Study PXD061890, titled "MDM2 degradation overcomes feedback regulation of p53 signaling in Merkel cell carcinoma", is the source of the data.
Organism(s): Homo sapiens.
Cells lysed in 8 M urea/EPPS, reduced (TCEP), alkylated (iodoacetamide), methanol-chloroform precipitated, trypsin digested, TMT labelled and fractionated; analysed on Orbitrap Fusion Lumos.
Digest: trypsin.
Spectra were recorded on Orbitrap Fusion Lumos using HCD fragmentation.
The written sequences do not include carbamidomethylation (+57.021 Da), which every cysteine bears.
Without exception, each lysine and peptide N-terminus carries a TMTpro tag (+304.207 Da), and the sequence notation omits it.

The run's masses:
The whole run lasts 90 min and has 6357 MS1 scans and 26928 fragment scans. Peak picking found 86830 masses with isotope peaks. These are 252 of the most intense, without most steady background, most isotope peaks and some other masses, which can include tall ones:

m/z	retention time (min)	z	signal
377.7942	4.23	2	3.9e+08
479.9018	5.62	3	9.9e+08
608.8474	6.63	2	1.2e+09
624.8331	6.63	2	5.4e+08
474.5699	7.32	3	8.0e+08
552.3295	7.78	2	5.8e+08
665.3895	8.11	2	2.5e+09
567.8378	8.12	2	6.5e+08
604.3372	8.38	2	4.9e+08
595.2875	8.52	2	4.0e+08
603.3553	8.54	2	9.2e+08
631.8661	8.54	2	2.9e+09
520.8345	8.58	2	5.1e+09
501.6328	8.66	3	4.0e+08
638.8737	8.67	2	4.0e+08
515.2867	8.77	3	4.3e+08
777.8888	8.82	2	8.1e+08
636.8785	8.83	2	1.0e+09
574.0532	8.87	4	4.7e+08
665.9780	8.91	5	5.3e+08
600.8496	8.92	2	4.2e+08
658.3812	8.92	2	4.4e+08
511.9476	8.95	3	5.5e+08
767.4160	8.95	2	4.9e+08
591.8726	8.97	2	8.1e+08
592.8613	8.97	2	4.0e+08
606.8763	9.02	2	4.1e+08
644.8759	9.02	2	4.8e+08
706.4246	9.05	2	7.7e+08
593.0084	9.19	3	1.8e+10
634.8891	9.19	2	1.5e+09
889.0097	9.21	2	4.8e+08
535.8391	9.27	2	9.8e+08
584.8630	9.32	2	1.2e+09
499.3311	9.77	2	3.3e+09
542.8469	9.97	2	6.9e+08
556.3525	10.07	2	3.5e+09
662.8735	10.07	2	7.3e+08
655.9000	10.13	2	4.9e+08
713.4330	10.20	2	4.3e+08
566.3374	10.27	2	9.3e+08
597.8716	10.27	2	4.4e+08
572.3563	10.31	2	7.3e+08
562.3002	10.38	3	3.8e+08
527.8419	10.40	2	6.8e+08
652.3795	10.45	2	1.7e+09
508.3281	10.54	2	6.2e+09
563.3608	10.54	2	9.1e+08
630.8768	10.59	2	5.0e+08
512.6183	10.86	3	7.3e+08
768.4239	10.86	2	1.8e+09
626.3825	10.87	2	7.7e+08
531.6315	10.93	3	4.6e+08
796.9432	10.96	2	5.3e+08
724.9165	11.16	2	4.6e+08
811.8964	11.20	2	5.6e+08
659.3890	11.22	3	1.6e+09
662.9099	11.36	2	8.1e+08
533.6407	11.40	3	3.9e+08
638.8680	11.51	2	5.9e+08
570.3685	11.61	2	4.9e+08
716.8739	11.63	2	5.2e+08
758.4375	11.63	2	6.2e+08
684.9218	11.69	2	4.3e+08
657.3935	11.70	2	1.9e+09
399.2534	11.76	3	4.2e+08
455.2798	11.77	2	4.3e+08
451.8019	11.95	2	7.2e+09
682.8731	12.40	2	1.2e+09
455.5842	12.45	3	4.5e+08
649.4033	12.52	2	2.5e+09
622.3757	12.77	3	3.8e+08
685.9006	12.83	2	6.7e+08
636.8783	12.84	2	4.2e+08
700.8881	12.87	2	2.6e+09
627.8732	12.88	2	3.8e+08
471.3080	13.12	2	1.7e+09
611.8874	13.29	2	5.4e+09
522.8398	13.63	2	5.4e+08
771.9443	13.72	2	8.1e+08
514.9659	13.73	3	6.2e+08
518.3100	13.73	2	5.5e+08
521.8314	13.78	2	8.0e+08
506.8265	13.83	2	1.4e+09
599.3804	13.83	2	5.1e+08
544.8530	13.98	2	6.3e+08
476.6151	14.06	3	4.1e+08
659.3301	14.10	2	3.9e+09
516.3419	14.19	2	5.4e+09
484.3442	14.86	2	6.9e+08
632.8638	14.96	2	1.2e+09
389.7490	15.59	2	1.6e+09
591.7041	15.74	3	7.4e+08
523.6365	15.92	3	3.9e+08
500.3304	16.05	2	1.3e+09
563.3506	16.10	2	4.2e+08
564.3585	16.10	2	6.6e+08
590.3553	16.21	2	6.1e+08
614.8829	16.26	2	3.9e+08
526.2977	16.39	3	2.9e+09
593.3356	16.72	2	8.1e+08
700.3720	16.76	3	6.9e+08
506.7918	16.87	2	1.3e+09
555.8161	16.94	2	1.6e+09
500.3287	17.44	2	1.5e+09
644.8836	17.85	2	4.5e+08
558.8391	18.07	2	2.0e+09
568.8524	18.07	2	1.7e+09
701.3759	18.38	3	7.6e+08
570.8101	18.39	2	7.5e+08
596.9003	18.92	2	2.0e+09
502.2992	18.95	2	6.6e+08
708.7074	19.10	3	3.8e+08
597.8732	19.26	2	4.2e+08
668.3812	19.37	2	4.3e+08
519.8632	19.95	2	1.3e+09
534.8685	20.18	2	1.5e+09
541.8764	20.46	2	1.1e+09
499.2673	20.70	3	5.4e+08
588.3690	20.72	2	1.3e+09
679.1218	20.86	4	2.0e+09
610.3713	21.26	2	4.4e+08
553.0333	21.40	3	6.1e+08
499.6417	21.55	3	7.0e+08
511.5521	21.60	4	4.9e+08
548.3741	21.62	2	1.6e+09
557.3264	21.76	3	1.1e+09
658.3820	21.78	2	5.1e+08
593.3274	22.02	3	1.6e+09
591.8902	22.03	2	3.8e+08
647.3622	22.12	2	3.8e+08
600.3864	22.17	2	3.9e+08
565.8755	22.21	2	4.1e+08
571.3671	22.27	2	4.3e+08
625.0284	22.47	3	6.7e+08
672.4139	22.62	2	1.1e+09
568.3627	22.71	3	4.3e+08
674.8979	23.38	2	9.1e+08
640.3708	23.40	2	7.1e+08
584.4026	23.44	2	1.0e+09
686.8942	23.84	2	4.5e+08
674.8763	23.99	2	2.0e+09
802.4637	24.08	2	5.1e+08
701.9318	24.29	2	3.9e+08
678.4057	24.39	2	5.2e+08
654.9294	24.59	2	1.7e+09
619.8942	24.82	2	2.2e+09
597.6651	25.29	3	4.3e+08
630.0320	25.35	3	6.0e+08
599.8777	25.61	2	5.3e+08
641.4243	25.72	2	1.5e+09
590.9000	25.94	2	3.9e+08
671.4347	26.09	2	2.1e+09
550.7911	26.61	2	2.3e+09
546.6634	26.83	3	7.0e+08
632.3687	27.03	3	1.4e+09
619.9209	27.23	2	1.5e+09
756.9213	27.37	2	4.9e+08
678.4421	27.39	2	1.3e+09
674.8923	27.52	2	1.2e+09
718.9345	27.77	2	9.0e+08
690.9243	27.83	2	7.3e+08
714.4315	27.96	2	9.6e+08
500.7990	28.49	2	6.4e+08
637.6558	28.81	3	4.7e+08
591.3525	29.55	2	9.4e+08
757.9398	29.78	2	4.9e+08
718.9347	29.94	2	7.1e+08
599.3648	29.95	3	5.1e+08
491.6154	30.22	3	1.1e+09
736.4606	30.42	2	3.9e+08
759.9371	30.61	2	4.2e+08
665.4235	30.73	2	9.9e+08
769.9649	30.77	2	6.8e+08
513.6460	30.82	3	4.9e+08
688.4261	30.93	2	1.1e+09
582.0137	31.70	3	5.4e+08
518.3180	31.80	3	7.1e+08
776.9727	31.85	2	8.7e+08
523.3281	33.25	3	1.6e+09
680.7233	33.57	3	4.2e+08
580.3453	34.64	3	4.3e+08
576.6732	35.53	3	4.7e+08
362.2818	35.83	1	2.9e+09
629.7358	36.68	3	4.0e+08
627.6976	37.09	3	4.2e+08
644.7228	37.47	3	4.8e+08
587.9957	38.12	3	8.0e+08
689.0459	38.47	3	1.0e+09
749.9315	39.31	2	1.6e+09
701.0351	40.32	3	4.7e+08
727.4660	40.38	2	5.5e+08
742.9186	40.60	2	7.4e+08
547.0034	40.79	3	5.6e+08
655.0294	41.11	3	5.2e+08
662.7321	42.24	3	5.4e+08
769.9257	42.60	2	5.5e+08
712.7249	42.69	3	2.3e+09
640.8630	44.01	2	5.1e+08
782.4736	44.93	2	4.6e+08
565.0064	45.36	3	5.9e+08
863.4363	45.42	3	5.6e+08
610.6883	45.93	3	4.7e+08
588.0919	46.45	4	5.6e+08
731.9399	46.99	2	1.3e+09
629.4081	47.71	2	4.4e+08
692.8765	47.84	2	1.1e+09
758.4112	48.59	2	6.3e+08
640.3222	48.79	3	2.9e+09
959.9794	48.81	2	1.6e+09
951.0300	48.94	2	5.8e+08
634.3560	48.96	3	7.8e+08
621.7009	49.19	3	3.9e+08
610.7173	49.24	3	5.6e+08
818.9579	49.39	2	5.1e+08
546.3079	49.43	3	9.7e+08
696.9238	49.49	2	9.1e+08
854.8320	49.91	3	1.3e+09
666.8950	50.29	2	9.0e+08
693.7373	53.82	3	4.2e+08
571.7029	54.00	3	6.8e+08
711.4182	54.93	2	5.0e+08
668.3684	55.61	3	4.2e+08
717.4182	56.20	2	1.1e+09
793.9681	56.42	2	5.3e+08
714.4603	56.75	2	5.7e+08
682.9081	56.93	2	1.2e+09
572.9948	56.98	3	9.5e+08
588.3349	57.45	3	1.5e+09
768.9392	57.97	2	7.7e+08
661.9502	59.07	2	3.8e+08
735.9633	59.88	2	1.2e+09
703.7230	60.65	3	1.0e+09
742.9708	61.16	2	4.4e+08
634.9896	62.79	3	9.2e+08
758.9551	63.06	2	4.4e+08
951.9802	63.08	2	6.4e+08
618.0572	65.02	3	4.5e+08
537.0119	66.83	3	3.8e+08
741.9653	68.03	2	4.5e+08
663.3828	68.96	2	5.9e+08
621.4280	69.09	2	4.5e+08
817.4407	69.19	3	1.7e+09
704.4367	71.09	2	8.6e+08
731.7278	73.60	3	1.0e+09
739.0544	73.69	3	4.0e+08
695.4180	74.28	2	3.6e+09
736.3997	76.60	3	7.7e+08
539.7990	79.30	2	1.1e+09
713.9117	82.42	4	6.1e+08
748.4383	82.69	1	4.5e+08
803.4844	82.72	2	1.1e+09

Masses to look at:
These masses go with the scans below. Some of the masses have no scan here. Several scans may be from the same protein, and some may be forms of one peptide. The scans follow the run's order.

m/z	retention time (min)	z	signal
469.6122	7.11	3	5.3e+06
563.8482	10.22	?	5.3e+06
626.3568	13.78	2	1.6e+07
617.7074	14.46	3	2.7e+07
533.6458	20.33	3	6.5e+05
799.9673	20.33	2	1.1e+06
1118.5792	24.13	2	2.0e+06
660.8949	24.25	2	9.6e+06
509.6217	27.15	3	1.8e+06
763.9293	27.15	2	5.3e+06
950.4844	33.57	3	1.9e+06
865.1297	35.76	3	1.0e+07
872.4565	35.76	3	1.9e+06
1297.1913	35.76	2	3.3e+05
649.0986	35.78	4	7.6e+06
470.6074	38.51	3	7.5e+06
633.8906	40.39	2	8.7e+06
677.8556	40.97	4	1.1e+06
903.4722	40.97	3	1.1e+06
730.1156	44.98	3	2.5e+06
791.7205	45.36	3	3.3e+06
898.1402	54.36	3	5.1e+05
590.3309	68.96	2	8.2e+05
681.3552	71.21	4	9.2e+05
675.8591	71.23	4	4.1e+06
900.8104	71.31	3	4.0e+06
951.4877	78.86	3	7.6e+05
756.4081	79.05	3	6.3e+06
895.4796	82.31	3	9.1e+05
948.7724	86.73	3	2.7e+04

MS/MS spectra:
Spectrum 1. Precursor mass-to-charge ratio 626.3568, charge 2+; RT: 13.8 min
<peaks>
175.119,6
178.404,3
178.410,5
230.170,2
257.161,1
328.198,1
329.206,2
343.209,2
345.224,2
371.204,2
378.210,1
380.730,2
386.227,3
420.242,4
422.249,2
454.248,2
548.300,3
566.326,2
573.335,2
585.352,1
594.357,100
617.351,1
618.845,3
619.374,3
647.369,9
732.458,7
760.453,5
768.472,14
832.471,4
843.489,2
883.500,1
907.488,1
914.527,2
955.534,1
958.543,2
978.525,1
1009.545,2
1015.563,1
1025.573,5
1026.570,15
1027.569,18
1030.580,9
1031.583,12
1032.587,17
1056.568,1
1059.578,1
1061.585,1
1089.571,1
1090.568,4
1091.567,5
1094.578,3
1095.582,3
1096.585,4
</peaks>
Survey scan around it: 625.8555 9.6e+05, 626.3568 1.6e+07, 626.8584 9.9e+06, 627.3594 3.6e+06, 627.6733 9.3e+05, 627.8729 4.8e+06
Leading candidate: N(deam)GAVIM(ox)AVR 0.90
From: Peroxiredoxin-like 2A (PRXL2A, Q9BRX8)
Ions assigned: 175.119: y(1); 257.161: y(2)-17; 328.198: y(3)-17; 345.224: y(3); 420.242: b(1); 548.300: b(3); 594.357: precursor-64^2; 617.351: precursor-18^2; 619.374: a(4); 647.369: b(4); 732.458: a(5); 760.453: b(5); 768.472: y(8)-64; 832.471: y(8); 843.489: b(6)-64; 907.488: b(6); 914.527: b(7)-64; 978.525: b(7); 1059.578: b(8)-18

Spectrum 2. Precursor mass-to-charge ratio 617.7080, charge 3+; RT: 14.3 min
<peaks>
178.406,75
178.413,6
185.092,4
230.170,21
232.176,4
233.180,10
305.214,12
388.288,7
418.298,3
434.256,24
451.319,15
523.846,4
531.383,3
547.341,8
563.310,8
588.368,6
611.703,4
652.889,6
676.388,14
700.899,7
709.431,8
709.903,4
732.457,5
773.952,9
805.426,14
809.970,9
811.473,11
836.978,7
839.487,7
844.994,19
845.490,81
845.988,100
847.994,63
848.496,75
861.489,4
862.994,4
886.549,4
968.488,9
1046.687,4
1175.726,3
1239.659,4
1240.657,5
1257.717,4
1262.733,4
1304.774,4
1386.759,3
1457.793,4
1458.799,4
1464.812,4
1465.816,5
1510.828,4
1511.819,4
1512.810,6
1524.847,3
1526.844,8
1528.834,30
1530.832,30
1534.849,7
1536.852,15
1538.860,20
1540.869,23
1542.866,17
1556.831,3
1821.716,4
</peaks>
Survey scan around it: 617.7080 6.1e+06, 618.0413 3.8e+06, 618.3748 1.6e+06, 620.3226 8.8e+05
Leading candidate: ELEEYKK 0.55 / EIEEYKK 0.35
Mass alone cannot separate the I and L versions.
From: Beta-adducin (ADD2, P35612) (or a close relative)
Ions assigned (best match): 305.214: tag ion; 434.256: b(1); 451.319: y(1); 523.846: y(3)^2; 547.341: b(2); 588.368: y(4)^2; 611.703: precursor-18^3; 652.889: y(5)^2; 676.388: b(3); 700.899: b(6)^2; 709.431: y(6)^2; 805.426: b(4); 968.488: b(5); 1046.687: y(3); 1175.726: y(4); 1304.774: y(5)

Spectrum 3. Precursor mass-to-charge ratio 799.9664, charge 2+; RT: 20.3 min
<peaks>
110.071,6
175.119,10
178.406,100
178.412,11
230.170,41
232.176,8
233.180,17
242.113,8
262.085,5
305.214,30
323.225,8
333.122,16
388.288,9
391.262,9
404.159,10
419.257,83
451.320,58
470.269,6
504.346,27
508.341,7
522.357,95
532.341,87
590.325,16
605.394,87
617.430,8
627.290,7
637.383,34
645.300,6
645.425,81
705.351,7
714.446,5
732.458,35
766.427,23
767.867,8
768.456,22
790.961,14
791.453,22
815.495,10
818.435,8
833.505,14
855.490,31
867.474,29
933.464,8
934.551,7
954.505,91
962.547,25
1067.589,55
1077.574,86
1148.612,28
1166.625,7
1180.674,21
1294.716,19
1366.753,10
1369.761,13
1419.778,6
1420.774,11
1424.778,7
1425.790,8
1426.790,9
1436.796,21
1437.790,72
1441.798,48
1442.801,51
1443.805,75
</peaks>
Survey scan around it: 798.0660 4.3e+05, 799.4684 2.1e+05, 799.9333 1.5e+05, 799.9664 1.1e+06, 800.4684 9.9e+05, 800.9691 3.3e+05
Leading candidate: NIISTEDAK 0.99
From: Splicing factor C9orf78 (C9orf78, Q9NZ63)
Ions assigned: 305.214: tag ion; 391.262: a(1); 419.257: b(1); 451.320: y(1); 504.346: a(2); 522.357: y(2); 532.341: b(2); 617.430: a(3); 637.383: y(3); 645.425: b(3); 714.446: b(4)-18; 732.458: b(4); 766.427: y(4); 790.961: precursor-18^2; 791.453: precursor-17^2; 815.495: b(5)-18; 833.505: b(5); 867.474: y(5); 934.551: a(6); 954.505: y(6); 962.547: b(6); 1067.589: y(7); 1077.574: b(7); 1148.612: b(8); 1180.674: y(8)

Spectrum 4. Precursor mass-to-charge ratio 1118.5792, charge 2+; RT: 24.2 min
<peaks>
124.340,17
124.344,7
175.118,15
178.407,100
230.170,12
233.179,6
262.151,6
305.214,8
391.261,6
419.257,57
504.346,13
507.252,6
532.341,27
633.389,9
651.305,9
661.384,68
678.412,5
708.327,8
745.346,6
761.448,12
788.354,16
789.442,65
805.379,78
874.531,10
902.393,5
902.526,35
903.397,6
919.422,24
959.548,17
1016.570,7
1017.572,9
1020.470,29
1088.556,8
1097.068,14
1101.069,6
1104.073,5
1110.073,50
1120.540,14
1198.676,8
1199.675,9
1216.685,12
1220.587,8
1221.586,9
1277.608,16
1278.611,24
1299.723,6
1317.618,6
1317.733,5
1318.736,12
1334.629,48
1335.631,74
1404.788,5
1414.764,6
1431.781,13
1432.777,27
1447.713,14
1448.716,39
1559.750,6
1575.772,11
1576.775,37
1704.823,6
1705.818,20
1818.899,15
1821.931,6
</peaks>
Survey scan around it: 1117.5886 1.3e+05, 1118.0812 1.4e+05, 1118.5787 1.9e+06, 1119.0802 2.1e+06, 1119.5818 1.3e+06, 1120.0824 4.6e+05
Leading candidate: NLEQLGGTVTNPGGSGTSSR 0.99
From: Syntaxin-binding protein 2 (STXBP2, Q15833)
Ions assigned: 175.118: y(1); 262.151: y(2); 305.214: tag ion; 391.261: a(1); 419.257: b(1); 504.346: a(2); 507.252: y(5); 532.341: b(2); 633.389: a(3); 651.305: y(7); 661.384: b(3); 708.327: y(8); 761.448: a(4); 788.354: y(9)-17; 789.442: b(4); 805.379: y(9); 874.531: a(5); 902.393: y(10)-17; 902.526: b(5); 919.422: y(10); 959.548: b(6); 1016.570: b(7); 1020.470: y(11); 1110.073: precursor-17^2; 1198.676: b(9)-18; 1199.675: b(9)-18+i; 1216.685: b(9); 1220.587: y(13); 1221.586: y(13)+i; 1277.608: y(14); 1278.611: y(14)+i; 1299.723: b(10)-18; 1317.733: b(10); 1334.629: y(15); 1335.631: y(15)+i; 1431.781: b(11); 1447.713: y(16); 1575.772: y(17); 1704.823: y(18)

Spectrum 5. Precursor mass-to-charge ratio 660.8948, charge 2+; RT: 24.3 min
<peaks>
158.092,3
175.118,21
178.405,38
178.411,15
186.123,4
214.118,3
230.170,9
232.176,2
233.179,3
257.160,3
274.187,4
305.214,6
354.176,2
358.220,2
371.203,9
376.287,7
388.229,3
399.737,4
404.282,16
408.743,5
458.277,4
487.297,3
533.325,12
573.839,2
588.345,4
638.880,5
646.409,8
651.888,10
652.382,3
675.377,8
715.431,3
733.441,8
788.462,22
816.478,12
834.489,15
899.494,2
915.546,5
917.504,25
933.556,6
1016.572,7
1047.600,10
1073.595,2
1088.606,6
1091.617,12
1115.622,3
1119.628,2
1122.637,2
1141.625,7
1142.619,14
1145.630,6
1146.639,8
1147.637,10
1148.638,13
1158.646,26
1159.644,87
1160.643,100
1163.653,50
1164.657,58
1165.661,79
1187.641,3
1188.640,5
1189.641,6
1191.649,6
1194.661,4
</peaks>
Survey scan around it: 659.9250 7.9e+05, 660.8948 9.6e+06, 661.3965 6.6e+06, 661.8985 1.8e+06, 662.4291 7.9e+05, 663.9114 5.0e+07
Leading candidate: VELSTVNVR 0.99
From: Small ribosomal subunit protein mS31 (MRPS31, Q92665)
Ions assigned: 158.092: y(1)-17; 175.118: y(1); 257.160: y(2)-17; 274.187: y(2); 305.214: tag ion; 371.203: y(3)-17; 376.287: a(1); 388.229: y(3); 404.282: b(1); 487.297: y(4); 533.325: b(2); 588.345: y(5); 646.409: b(3); 651.888: precursor-18^2; 652.382: precursor-17^2; 675.377: y(6); 715.431: b(4)-18; 733.441: b(4); 788.462: y(7); 816.478: b(5)-18; 834.489: b(5); 899.494: y(8)-18; 915.546: b(6)-18; 917.504: y(8); 933.556: b(6); 1047.600: b(7)

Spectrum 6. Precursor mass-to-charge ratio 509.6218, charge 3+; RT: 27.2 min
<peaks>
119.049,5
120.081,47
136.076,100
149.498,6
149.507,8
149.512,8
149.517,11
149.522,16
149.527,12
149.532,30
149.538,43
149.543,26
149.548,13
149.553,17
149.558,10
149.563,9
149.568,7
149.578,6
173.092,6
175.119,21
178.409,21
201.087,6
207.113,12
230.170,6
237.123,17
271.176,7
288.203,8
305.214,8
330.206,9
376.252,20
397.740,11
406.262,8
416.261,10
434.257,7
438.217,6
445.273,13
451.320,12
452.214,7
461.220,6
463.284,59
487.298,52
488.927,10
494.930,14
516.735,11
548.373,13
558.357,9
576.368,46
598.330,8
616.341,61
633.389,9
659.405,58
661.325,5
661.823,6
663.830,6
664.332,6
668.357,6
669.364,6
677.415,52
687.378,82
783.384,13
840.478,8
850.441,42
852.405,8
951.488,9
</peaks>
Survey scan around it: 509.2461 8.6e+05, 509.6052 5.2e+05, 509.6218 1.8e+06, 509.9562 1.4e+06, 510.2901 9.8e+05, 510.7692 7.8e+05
Leading candidate: ASLTYAEAQLR 0.99
From: Exosome complex exonuclease RRP44 (DIS3, Q9Y2L1)
Ions assigned: 136.076: Y immonium; 173.092: internal AE-28; 175.119: y(1); 201.087: internal AE; 271.176: y(2)-17; 288.203: y(2); 305.214: tag ion; 376.252: b(1); 416.261: y(3); 445.273: b(2)-18; 463.284: b(2); 487.298: y(4); 548.373: a(3); 558.357: b(3)-18; 576.368: b(3); 598.330: y(5)-18; 616.341: y(5); 659.405: b(4)-18; 669.364: y(6)-18; 677.415: b(4); 687.378: y(6); 840.478: b(5); 850.441: y(7); 951.488: y(8)

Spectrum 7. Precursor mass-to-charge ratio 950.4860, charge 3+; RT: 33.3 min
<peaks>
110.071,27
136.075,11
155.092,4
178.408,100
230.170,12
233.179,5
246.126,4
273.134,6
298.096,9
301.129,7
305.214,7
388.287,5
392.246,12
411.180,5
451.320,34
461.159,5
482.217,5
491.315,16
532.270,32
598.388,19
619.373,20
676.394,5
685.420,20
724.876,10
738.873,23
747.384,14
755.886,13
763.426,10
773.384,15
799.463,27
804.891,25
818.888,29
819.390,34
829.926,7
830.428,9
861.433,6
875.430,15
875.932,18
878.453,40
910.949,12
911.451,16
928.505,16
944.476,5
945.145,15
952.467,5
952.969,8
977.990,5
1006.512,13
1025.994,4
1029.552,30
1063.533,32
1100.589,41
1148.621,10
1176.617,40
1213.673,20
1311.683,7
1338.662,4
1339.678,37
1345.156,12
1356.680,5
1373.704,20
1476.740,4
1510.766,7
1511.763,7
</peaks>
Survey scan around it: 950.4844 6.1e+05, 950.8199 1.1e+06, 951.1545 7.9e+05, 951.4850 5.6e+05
Leading candidate: SVQGSDQGLYHCIATENSFK 0.99
From: Semaphorin-3C (SEMA3C, Q99985)
Ions assigned: 110.071: H immonium; 136.075: Y immonium; 273.134: internal YH-28; 298.096: internal HC; 301.129: internal YH; 305.214: tag ion; 392.246: b(1); 411.180: internal HCI; 451.320: y(1); 461.159: internal YHC; 482.217: internal HCIA; 491.315: b(2); 598.388: y(2); 619.373: b(3); 676.394: b(4); 685.420: y(3); 738.873: b(11)^2; 755.886: y(10)^2; 763.426: b(5); 799.463: y(4); 818.888: b(12)^2; 819.390: b(12)^2+i; 861.433: b(6)-17; 875.430: b(13)^2; 875.932: b(13)^2+i; 878.453: b(6); 910.949: b(14)^2; 911.451: b(14)^2+i; 928.505: y(5); 944.476: precursor-18^3; 952.467: b(15)-18^2; 952.969: b(15)-18^2+i; 977.990: y(14)-17^2; 1006.512: b(7); 1025.994: b(16)^2; 1029.552: y(6); 1063.533: b(8); 1100.589: y(7); 1148.621: a(9); 1176.617: b(9); 1213.673: y(8); 1311.683: a(10); 1339.678: b(10); 1356.680: y(9)-17; 1373.704: y(9); 1476.740: b(11); 1510.766: y(10); 1511.763: y(10)+i

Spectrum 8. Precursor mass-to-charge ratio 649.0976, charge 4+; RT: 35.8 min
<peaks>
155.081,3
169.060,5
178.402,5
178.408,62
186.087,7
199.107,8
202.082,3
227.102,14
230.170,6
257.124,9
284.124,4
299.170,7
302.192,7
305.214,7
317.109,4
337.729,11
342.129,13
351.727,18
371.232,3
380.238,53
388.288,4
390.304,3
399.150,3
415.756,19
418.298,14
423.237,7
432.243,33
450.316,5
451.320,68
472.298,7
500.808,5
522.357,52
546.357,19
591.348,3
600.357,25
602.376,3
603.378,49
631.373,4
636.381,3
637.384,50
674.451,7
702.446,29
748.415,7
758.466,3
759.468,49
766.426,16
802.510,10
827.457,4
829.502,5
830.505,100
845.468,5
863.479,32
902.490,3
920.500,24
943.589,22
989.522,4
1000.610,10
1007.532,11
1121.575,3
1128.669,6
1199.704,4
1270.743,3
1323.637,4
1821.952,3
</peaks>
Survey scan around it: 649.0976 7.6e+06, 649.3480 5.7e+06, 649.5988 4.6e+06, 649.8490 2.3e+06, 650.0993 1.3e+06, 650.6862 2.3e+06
Leading candidate: LQGVGALGQAASDNSGPEDAK 0.99
From: BOS complex subunit NOMO2 (NOMO2, Q5JPE7) (or a close relative)
Ions assigned: 155.081: internal GP; 186.087: internal QG; 199.107: internal PE-28; 202.082: internal NS; 227.102: internal PE; 257.124: internal GQA; 284.124: internal GPE; 299.170: internal LGQ; 305.214: tag ion; 317.109: internal SDN; 342.129: internal PED; 390.304: a(1); 399.150: internal GPED; 418.298: b(1); 423.237: y(5)-18^2; 432.243: y(5)^2; 451.320: y(1); 522.357: y(2); 546.357: b(2); 603.378: b(3); 637.384: y(3); 674.451: a(4); 702.446: b(4); 748.415: y(4)-18; 759.468: b(5); 766.426: y(4); 802.510: a(6); 830.505: b(6); 845.468: y(5)-18; 863.479: y(5); 902.490: y(6)-18; 920.500: y(6); 943.589: b(7); 989.522: y(7)-18; 1000.610: b(8); 1007.532: y(7); 1121.575: y(8); 1128.669: b(9); 1199.704: b(10); 1270.743: b(11); 1323.637: y(10)

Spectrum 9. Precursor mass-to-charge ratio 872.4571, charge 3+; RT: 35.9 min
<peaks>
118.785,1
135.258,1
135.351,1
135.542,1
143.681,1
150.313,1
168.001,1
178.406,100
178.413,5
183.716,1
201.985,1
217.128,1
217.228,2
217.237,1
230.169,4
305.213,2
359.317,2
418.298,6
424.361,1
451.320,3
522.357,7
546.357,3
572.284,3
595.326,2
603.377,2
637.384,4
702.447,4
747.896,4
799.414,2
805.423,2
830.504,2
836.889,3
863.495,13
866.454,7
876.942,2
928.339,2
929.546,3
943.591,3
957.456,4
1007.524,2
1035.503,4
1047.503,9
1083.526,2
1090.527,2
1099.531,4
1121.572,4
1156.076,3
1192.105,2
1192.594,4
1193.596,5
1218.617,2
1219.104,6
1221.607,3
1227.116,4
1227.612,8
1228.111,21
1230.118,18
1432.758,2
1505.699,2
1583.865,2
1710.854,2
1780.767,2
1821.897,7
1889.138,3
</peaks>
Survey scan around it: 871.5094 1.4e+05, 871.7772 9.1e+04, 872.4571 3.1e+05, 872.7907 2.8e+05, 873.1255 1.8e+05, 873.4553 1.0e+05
Relative to scan 8, this peptide measures about 21.99 Da heavier. Recurring here: scan 8's b(4), b(6), b(7), y(1), y(2), y(3), y(7) and y(8).
Leading candidate: LQGVGALGQAASDNSGPEDAK plus a sodium ion in place of a proton (+21.982 Da), site not determined 0.90
From: BOS complex subunit NOMO2 (NOMO2, Q5JPE7) (or a close relative)
Ions assigned: 305.213: tag ion; 418.298: b(1); 451.320: y(1); 522.357: y(2); 546.357: b(2); 603.377: b(3); 637.384: y(3); 702.447: b(4); 830.504: b(6); 836.889: y(14)^2; 866.454: precursor-18^3; 943.591: b(7); 957.456: y(17)^2; 1007.524: y(7); 1035.503: y(19)^2; 1090.527: y(20)-18^2; 1099.531: y(20)^2; 1121.572: y(8)

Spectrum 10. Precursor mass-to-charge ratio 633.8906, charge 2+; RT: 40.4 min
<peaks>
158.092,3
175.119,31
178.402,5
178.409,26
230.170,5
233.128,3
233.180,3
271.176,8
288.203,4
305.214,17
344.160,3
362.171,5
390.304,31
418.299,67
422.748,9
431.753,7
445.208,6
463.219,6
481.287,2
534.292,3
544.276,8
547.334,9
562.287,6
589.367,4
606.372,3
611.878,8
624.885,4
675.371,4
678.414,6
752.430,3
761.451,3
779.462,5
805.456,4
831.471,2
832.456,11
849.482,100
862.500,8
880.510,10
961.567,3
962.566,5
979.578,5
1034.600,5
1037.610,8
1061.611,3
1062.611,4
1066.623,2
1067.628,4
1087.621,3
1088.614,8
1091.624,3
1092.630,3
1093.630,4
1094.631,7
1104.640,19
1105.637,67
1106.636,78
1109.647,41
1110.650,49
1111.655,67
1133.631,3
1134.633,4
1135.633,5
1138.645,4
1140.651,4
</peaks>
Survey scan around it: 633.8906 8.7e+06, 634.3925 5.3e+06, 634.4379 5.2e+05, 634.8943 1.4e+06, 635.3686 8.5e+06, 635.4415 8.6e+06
Leading candidate: IPYTTVLR 0.99
From: FACT complex subunit SSRP1 (SSRP1, Q08945)
Ions assigned: 158.092: y(1)-17; 175.119: y(1); 271.176: y(2)-17; 288.203: y(2); 305.214: tag ion; 344.160: internal PYT-18; 362.171: internal PYT; 390.304: a(1); 418.299: b(1); 463.219: internal PYTT; 562.287: internal PYTTV; 589.367: y(5); 624.885: precursor-18^2; 675.371: internal PYTTVL; 678.414: b(3); 752.430: y(6); 761.451: b(4)-18; 779.462: b(4); 831.471: y(7)-18; 832.456: y(7)-17; 849.482: y(7); 862.500: b(5)-18; 880.510: b(5); 961.567: b(6)-18; 979.578: b(6)

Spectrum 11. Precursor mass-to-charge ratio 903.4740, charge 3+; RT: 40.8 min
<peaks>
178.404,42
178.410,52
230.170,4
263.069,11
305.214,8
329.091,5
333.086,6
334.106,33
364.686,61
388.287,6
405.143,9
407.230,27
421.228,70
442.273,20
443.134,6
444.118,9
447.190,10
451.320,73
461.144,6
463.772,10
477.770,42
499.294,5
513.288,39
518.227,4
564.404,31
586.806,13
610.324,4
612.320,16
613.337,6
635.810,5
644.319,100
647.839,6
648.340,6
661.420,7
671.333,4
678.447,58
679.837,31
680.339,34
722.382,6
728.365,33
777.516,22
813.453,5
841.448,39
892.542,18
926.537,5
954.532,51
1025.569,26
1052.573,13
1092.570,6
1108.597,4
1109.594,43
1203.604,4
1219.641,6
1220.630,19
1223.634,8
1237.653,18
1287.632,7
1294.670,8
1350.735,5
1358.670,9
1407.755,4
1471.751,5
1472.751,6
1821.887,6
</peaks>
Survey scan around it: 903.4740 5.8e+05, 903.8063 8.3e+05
Leading candidate: HGNDLLAM(ox)DAIQGCDVNLK 0.99
From: Puratrophin-1 (PLEKHG4, Q58EX7)
Ions assigned: 263.069: internal M(ox)D; 305.214: tag ion; 333.086: internal GCD; 334.106: internal AM(ox)D; 364.686: b(4)^2; 405.143: internal AM(ox)DA; 421.228: b(5)^2; 442.273: b(1); 447.190: internal LAM(ox)D; 451.320: y(1); 461.144: internal QGCD; 477.770: b(6)^2; 499.294: b(2); 513.288: b(7)^2; 564.404: y(2); 586.806: b(8)^2; 610.324: y(8)-18^2; 613.337: b(3); 635.810: b(9)-17^2; 644.319: b(9)^2; 661.420: y(3)-17; 678.447: y(3); 679.837: b(10)^2; 680.339: b(10)^2+i; 728.365: b(4); 777.516: y(4); 813.453: a(5); 841.448: b(5); 892.542: y(5); 926.537: a(6); 954.532: b(6); 1025.569: b(7); 1052.573: y(6); 1092.570: y(7)-17; 1109.594: y(7); 1219.641: y(8)-18; 1220.630: y(8)-17; 1223.634: b(9)-64; 1237.653: y(8); 1287.632: b(9); 1294.670: b(10)-64; 1350.735: y(9); 1358.670: b(10); 1407.755: b(11)-64; 1471.751: b(11); 1472.751: b(11)+i

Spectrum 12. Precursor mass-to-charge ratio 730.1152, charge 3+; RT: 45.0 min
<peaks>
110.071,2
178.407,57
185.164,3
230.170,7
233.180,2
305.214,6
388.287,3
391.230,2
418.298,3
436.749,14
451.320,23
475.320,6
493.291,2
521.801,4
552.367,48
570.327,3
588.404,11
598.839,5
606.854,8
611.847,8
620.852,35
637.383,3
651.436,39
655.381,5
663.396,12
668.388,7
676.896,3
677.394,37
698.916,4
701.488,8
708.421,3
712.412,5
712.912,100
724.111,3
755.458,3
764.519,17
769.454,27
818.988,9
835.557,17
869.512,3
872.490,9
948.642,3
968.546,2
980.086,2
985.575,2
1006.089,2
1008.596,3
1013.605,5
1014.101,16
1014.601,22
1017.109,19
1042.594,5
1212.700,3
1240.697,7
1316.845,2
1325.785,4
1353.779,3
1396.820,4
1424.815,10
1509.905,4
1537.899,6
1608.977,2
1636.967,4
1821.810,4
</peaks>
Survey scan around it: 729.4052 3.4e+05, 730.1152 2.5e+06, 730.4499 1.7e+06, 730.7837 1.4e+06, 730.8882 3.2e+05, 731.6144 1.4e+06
Leading candidate: ARPQDLGPTIAIVTK 0.99
From: TBC1 domain family member 5 (TBC1D5, Q92609)
Ions assigned: 305.214: tag ion; 436.749: b(5)^2; 451.320: y(1); 493.291: b(6)^2; 521.801: b(7)^2; 552.367: y(2); 570.327: b(8)^2; 611.847: b(9)-18^2; 620.852: b(9)^2; 651.436: y(3); 668.388: b(10)-18^2; 677.394: b(10)^2; 712.912: b(11)^2; 724.111: precursor-18^3; 764.519: y(4); 769.454: b(12)^2; 818.988: b(13)^2; 835.557: y(5); 869.512: b(14)^2; 872.490: b(5); 948.642: y(6); 968.546: b(6)-17; 985.575: b(6); 1014.601: a(7); 1042.594: b(7); 1212.700: a(9); 1240.697: b(9); 1316.845: y(10); 1325.785: a(10); 1353.779: b(10); 1396.820: a(11); 1424.815: b(11); 1509.905: a(12); 1537.899: b(12); 1608.977: a(13); 1636.967: b(13)

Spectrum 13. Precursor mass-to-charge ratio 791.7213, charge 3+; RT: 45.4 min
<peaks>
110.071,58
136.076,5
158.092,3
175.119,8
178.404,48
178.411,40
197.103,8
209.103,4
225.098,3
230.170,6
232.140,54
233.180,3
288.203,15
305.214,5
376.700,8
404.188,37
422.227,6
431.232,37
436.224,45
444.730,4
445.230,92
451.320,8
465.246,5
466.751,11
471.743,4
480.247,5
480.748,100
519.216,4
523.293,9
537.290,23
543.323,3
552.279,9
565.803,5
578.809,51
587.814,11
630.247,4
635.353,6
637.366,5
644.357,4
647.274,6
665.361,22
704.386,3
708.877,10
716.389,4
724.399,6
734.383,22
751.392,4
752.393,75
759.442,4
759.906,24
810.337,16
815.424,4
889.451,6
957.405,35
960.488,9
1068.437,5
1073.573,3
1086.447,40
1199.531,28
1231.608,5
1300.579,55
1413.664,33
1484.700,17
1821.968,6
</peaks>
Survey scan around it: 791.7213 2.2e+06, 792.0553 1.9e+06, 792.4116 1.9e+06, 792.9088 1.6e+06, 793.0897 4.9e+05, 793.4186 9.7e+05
Leading candidate: CSLSHAITLEFYQDGN(deam)GR 0.99
From: BOS complex subunit NOMO2 (NOMO2, Q5JPE7) (or a close relative)
Ions assigned: 110.071: H immonium; 136.076: Y immonium; 158.092: y(1)-17; 175.119: y(1); 197.103: internal SH-28; 209.103: internal HA; 225.098: internal SH; 232.140: y(2); 305.214: tag ion; 404.188: y(4); 436.224: b(5)-18^2; 445.230: b(5)^2; 465.246: b(1); 471.743: b(6)-18^2; 480.748: b(6)^2; 519.216: y(5); 537.290: b(7)^2; 552.279: b(2); 578.809: b(8)-18^2; 587.814: b(8)^2; 630.247: y(6)-17; 635.353: b(9)-18^2; 637.366: a(3); 644.357: b(9)^2; 647.274: y(6); 665.361: b(3); 708.877: b(10)^2; 724.399: a(4); 734.383: b(4)-18; 752.393: b(4); 810.337: y(7); 889.451: b(5); 957.405: y(8); 960.488: b(6); 1068.437: y(9)-18; 1073.573: b(7); 1086.447: y(9); 1199.531: y(10); 1300.579: y(11); 1413.664: y(12); 1484.700: y(13)

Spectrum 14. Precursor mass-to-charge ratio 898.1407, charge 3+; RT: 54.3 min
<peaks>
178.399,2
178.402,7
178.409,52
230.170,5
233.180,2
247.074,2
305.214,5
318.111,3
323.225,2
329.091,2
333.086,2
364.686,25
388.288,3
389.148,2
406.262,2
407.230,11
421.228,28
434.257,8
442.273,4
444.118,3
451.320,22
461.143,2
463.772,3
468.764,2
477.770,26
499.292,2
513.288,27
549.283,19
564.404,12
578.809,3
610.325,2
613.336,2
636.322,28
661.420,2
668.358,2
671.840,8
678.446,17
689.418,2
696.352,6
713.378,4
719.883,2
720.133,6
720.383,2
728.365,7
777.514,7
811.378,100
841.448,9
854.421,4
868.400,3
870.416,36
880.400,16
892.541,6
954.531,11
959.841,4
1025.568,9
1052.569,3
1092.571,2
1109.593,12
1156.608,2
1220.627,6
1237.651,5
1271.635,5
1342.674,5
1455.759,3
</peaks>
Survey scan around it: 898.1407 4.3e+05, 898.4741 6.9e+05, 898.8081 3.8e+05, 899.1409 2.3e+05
Compared with scan 11, the neutral mass is about 16.00 Da lighter. Recurring here: that scan's y(1), y(2), y(3), y(4), y(5), y(6), y(7) and y(8). Moved by the same mass, divided by the ion's charge: that scan's b(8)^2 to 578.809, b(9) to 1271.635, b(9)^2 to 636.322, b(10) to 1342.674, b(10)^2 to 671.840.
Leading candidate: HGNDLLAMDAIQGCDVNLK 0.99
From: Puratrophin-1 (PLEKHG4, Q58EX7)
Ions assigned: 247.074: internal MD; 305.214: tag ion; 318.111: internal AMD; 333.086: internal GCD; 364.686: b(4)^2; 389.148: internal AMDA; 421.228: b(5)^2; 442.273: b(1); 451.320: y(1); 461.143: internal QGCD; 468.764: b(6)-18^2; 477.770: b(6)^2; 499.292: b(2); 513.288: b(7)^2; 564.404: y(2); 578.809: b(8)^2; 610.325: y(8)-18^2; 613.336: b(3); 636.322: b(9)^2; 661.420: y(3)-17; 671.840: b(10)^2; 678.446: y(3); 728.365: b(4); 777.514: y(4); 841.448: b(5); 892.541: y(5); 954.531: b(6); 1025.568: b(7); 1052.569: y(6); 1092.571: y(7)-17; 1109.593: y(7); 1156.608: b(8); 1220.627: y(8)-17; 1237.651: y(8); 1271.635: b(9); 1342.674: b(10); 1455.759: b(11)

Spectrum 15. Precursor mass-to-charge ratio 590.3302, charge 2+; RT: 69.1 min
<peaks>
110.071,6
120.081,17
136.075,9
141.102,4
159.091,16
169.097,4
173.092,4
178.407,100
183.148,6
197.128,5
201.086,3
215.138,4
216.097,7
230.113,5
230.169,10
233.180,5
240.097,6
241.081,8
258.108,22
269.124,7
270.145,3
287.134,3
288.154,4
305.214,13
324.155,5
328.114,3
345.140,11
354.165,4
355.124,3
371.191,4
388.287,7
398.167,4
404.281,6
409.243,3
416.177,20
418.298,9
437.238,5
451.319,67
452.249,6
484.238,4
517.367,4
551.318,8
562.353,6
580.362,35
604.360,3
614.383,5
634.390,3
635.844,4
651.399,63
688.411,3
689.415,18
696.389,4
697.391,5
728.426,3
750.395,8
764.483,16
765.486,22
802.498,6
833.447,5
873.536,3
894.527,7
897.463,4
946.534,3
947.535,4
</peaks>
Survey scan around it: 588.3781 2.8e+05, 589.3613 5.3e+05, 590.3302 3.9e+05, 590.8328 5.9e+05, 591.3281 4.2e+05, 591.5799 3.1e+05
Leading candidate: no confident match

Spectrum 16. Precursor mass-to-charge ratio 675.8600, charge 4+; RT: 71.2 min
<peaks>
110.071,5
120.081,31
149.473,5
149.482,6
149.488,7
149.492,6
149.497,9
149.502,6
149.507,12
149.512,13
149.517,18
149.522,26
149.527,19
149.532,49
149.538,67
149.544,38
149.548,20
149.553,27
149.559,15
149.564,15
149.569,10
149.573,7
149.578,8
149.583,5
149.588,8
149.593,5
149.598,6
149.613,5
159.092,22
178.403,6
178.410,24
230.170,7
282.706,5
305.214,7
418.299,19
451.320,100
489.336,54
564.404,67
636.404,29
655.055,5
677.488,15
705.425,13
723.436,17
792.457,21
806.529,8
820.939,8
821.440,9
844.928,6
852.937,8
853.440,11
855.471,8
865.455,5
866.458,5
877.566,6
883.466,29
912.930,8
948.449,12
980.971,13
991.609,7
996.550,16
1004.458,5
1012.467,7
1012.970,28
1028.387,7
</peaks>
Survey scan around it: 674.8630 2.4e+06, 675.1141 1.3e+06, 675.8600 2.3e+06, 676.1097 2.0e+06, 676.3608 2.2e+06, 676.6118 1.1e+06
Leading candidate: LAFSCIWEM(ox)NHNAEILK 0.99
From: Exosome complex exonuclease RRP44 (DIS3, Q9Y2L1)
Ions assigned: 110.071: H immonium; 120.081: F immonium; 159.092: W immonium; 282.706: y(2)^2; 305.214: tag ion; 418.299: b(1); 451.320: y(1); 489.336: b(2); 564.404: y(2); 636.404: b(3); 677.488: y(3); 705.425: b(4)-18; 723.436: b(4); 806.529: y(4); 820.939: y(11)-64^2; 821.440: y(11)-64^2+i; 852.937: y(11)^2; 853.440: y(11)^2+i; 855.471: a(5); 865.455: b(5)-18; 866.458: b(5)-18+i; 877.566: y(5); 883.466: b(5); 991.609: y(6); 996.550: b(6); 1012.467: b(14)^2

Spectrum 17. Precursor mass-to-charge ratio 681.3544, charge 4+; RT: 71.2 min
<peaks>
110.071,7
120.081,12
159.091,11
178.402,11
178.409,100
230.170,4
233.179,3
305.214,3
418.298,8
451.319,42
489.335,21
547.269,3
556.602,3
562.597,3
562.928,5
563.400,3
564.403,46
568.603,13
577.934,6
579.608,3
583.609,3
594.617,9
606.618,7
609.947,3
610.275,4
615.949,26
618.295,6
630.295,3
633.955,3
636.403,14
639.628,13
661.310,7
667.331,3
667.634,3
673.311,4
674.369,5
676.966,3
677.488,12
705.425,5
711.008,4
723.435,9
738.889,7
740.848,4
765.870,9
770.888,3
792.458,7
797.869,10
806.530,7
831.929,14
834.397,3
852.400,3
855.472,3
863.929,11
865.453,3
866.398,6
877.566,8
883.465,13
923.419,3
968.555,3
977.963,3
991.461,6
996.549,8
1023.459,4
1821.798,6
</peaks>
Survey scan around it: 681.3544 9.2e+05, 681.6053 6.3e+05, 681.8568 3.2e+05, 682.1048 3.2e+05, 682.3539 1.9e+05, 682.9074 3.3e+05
Relative to scan 16, the neutral mass is about 21.98 Da heavier. Shared peaks include that scan's b(4), b(5), b(6), y(1), y(2), y(3), y(4) and y(5). Moved by the same mass, divided by the ion's charge: scan 16's b(14)^2 to 1023.459, y(11)^2 to 863.929.
Leading candidate: LAFSCIWEM(ox)NHNAEILK with a sodium ion in place of a proton (+21.982 Da) (unlocalised) 0.90
From: Exosome complex exonuclease RRP44 (DIS3, Q9Y2L1)
Ions assigned: 110.071: H immonium; 120.081: F immonium; 159.091: W immonium; 305.214: tag ion; 418.298: b(1); 451.319: y(1); 489.335: b(2); 564.403: y(2); 636.403: b(3); 667.331: y(13)^3; 677.488: y(3); 705.425: b(4)-18; 723.435: b(4); 738.889: y(10)-64^2; 770.888: y(10)^2; 806.530: y(4); 831.929: y(11)-64^2; 855.472: a(5); 863.929: y(11)^2; 865.453: b(5)-18; 866.398: b(11)^2; 877.566: y(5); 883.465: b(5); 923.419: b(12)^2; 968.555: a(6); 996.549: b(6); 1023.459: b(14)^2

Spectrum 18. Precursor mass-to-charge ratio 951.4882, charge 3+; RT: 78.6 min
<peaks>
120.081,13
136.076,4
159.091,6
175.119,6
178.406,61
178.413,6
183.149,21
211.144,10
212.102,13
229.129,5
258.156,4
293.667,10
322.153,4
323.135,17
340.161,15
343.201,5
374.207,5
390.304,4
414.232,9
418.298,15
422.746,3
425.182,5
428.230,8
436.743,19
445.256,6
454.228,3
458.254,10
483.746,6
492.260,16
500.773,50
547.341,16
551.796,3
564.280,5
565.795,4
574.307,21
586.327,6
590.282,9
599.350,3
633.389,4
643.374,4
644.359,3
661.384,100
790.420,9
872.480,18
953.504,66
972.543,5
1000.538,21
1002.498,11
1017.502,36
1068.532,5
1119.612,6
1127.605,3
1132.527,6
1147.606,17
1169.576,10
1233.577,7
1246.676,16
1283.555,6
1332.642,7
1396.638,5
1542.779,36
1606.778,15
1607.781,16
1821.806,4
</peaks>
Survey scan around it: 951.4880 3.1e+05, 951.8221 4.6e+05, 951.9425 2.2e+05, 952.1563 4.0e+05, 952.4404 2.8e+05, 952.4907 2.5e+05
Leading candidate: IENPNQFVPLYTDPQEVLEM(ox)R 0.99
From: Beta-adducin (ADD2, P35612)
Ions assigned: 120.081: F immonium; 136.076: Y immonium; 175.119: y(1); 258.156: y(2)-64; 322.153: y(2); 340.161: internal PNQ; 374.207: internal PLY; 390.304: a(1); 418.298: b(1); 454.228: internal PQEV; 547.341: b(2); 564.280: y(4); 590.282: internal PLYTD; 599.350: y(5)-64; 633.389: a(3); 643.374: b(3)-18; 644.359: b(3)-17; 661.384: b(3); 872.480: b(5); 953.504: y(8)-64; 972.543: a(6); 1000.538: b(6); 1017.502: y(8); 1068.532: y(9)-64; 1119.612: a(7); 1132.527: y(9); 1147.606: b(7); 1169.576: y(10)-64; 1233.577: y(10); 1246.676: b(8); 1332.642: y(11)-64; 1396.638: y(11); 1542.779: y(13)-64; 1606.778: y(13); 1607.781: y(13)+i

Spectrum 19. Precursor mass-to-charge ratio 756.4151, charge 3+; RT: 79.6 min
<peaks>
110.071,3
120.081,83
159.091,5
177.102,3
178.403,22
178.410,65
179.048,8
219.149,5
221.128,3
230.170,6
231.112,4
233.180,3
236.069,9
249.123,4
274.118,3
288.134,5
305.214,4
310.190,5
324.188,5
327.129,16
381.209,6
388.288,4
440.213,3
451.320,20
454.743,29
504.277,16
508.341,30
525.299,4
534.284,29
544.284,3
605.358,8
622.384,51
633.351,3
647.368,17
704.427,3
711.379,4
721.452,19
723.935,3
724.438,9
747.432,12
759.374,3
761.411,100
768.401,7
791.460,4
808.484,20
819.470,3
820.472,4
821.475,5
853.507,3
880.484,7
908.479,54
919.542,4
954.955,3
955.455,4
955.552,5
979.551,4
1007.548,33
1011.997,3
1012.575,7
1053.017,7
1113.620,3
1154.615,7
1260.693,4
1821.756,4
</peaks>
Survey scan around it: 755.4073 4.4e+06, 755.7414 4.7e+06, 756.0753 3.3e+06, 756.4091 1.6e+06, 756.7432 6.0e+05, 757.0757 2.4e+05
Leading candidate: GGDINFVFTGFSVNGK 0.99
From: BOS complex subunit NOMO2 (NOMO2, Q5JPE7) (or a close relative)
Ions assigned: 120.081: F immonium; 221.128: internal FT-28; 231.112: internal FT-18; 249.123: internal FT; 305.214: tag ion; 451.320: y(1); 508.341: y(2); 534.284: b(3); 605.358: y(3)-17; 622.384: y(3); 647.368: b(4); 704.427: y(4)-17; 721.452: y(4); 761.411: b(5); 791.460: y(5)-17; 808.484: y(5); 880.484: a(6); 908.479: b(6); 955.552: y(6); 979.551: a(7); 1007.548: b(7); 1012.575: y(7); 1113.620: y(8); 1154.615: b(8); 1260.693: y(9)

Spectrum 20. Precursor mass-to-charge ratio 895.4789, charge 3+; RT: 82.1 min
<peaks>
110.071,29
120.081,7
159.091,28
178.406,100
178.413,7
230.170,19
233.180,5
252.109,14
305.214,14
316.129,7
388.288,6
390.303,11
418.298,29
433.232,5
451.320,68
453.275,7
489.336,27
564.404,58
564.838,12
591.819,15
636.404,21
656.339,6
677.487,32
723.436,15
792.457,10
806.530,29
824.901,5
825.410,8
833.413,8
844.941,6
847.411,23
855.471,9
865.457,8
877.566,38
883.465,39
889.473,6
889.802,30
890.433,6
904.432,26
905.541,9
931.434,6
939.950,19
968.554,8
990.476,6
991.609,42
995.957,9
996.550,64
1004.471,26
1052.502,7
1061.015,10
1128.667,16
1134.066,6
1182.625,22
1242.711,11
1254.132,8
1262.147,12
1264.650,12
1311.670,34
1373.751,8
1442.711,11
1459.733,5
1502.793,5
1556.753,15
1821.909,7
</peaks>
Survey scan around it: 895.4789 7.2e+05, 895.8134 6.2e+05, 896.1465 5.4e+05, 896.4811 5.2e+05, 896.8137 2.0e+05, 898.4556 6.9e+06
Relative to scan 16, the neutral mass is about 16.00 Da lighter. Shared peaks include scan 16's b(5), b(6), y(1), y(2), y(3), y(4), y(5) and y(6). Moved by the same mass, divided by the ion's charge: that scan's b(14)^2 to 1004.471, y(11)^2 to 844.941.
Leading candidate: LAFSCIWEMNHNAEILK 0.99
From: Exosome complex exonuclease RRP44 (DIS3, Q9Y2L1)
Ions assigned: 110.071: H immonium; 120.081: F immonium; 159.091: W immonium; 252.109: internal NH; 305.214: tag ion; 316.129: internal WE; 390.303: a(1); 418.298: b(1); 451.320: y(1); 489.336: b(2); 564.404: y(2); 564.838: y(7)^2; 636.404: b(3); 677.487: y(3); 723.436: b(4); 806.530: y(4); 844.941: y(11)^2; 847.411: b(11)^2; 855.471: a(5); 865.457: b(5)-18; 877.566: y(5); 883.465: b(5); 889.473: precursor-18^3; 889.802: precursor-17^3; 904.432: b(12)^2; 931.434: b(13)-17^2; 939.950: b(13)^2; 968.554: a(6); 991.609: y(6); 995.957: b(14)-17^2; 996.550: b(6); 1004.471: b(14)^2; 1052.502: b(15)-17^2; 1061.015: b(15)^2; 1128.667: y(7); 1134.066: y(16)^2; 1182.625: b(7); 1242.711: y(8); 1311.670: b(8); 1373.751: y(9); 1442.711: b(9); 1502.793: y(10); 1556.753: b(10)

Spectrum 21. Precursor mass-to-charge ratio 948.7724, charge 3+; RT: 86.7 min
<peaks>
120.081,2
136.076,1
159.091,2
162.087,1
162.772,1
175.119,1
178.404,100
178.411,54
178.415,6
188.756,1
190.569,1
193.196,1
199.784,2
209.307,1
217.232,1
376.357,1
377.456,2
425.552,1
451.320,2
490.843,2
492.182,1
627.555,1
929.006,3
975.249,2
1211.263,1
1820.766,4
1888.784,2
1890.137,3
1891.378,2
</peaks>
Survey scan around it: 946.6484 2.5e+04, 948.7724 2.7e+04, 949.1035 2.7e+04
Leading candidate: no confident match

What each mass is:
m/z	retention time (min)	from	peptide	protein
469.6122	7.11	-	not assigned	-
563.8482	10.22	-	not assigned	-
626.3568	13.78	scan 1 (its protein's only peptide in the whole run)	N(deam)GAVIM(ox)AVR	PRXL2A (rests on one peptide)
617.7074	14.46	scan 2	ELEEYKK (I or L uncertain)	ADD2 (or a close relative)
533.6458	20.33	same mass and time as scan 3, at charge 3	NIISTEDAK	C9orf78
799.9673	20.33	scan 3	NIISTEDAK	C9orf78
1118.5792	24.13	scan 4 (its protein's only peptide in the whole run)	NLEQLGGTVTNPGGSGTSSR	STXBP2 (rests on one peptide)
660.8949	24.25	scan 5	VELSTVNVR	MRPS31
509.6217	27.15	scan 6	ASLTYAEAQLR	DIS3
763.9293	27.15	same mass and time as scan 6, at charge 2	ASLTYAEAQLR	DIS3
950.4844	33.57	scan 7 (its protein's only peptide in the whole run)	SVQGSDQGLYHCIATENSFK	SEMA3C (rests on one peptide)
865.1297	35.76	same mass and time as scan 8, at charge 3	LQGVGALGQAASDNSGPEDAK	NOMO2 (or a close relative)
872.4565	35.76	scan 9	LQGVGALGQAASDNSGPEDAK and a sodium ion in place of a proton (+21.982 Da), position not fixed by the fragments	NOMO2 (or a close relative)
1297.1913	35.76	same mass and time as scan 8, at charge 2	LQGVGALGQAASDNSGPEDAK	NOMO2 (or a close relative)
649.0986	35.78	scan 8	LQGVGALGQAASDNSGPEDAK	NOMO2 (or a close relative)
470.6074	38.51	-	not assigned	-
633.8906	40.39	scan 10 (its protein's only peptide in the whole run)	IPYTTVLR	SSRP1 (rests on one peptide)
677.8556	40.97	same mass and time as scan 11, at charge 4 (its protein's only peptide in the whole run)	HGNDLLAM(ox)DAIQGCDVNLK	PLEKHG4 (rests on one peptide)
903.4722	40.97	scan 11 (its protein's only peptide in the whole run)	HGNDLLAM(ox)DAIQGCDVNLK	PLEKHG4 (rests on one peptide)
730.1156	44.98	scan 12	ARPQDLGPTIAIVTK	TBC1D5
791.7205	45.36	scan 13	CSLSHAITLEFYQDGN(deam)GR	NOMO2 (or a close relative)
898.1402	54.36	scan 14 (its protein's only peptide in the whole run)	HGNDLLAMDAIQGCDVNLK	PLEKHG4 (rests on one peptide)
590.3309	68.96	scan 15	not assigned	-
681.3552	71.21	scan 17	LAFSCIWEM(ox)NHNAEILK, carrying a sodium ion in place of a proton (+21.982 Da) at an undetermined site	DIS3
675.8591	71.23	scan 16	LAFSCIWEM(ox)NHNAEILK	DIS3
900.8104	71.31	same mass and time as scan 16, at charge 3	LAFSCIWEM(ox)NHNAEILK	DIS3
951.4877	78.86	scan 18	IENPNQFVPLYTDPQEVLEM(ox)R	ADD2
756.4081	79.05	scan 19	GGDINFVFTGFSVNGK	NOMO2 (or a close relative)
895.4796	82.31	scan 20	LAFSCIWEMNHNAEILK	DIS3
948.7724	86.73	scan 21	not assigned	-

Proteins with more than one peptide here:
- Scans 2 and 18: 2 peptides of Beta-adducin (ADD2, P35612). These scans cover residues 479-499 and 564-570 of its 726 residues. 1 of the peptides could also come from a close relative.
- Scans 6, 16, 17 and 20: 2 peptides of Exosome complex exonuclease RRP44 (DIS3, Q9Y2L1). These scans cover residues 558-574 and 586-596 of its 958 residues.
- Scans 8, 9, 13 and 19: 3 peptides of BOS complex subunit NOMO2 (NOMO2, Q5JPE7). These scans cover residues 119-134, 594-611 and 1191-1211 of its 1267 residues. Each could also come from a close relative.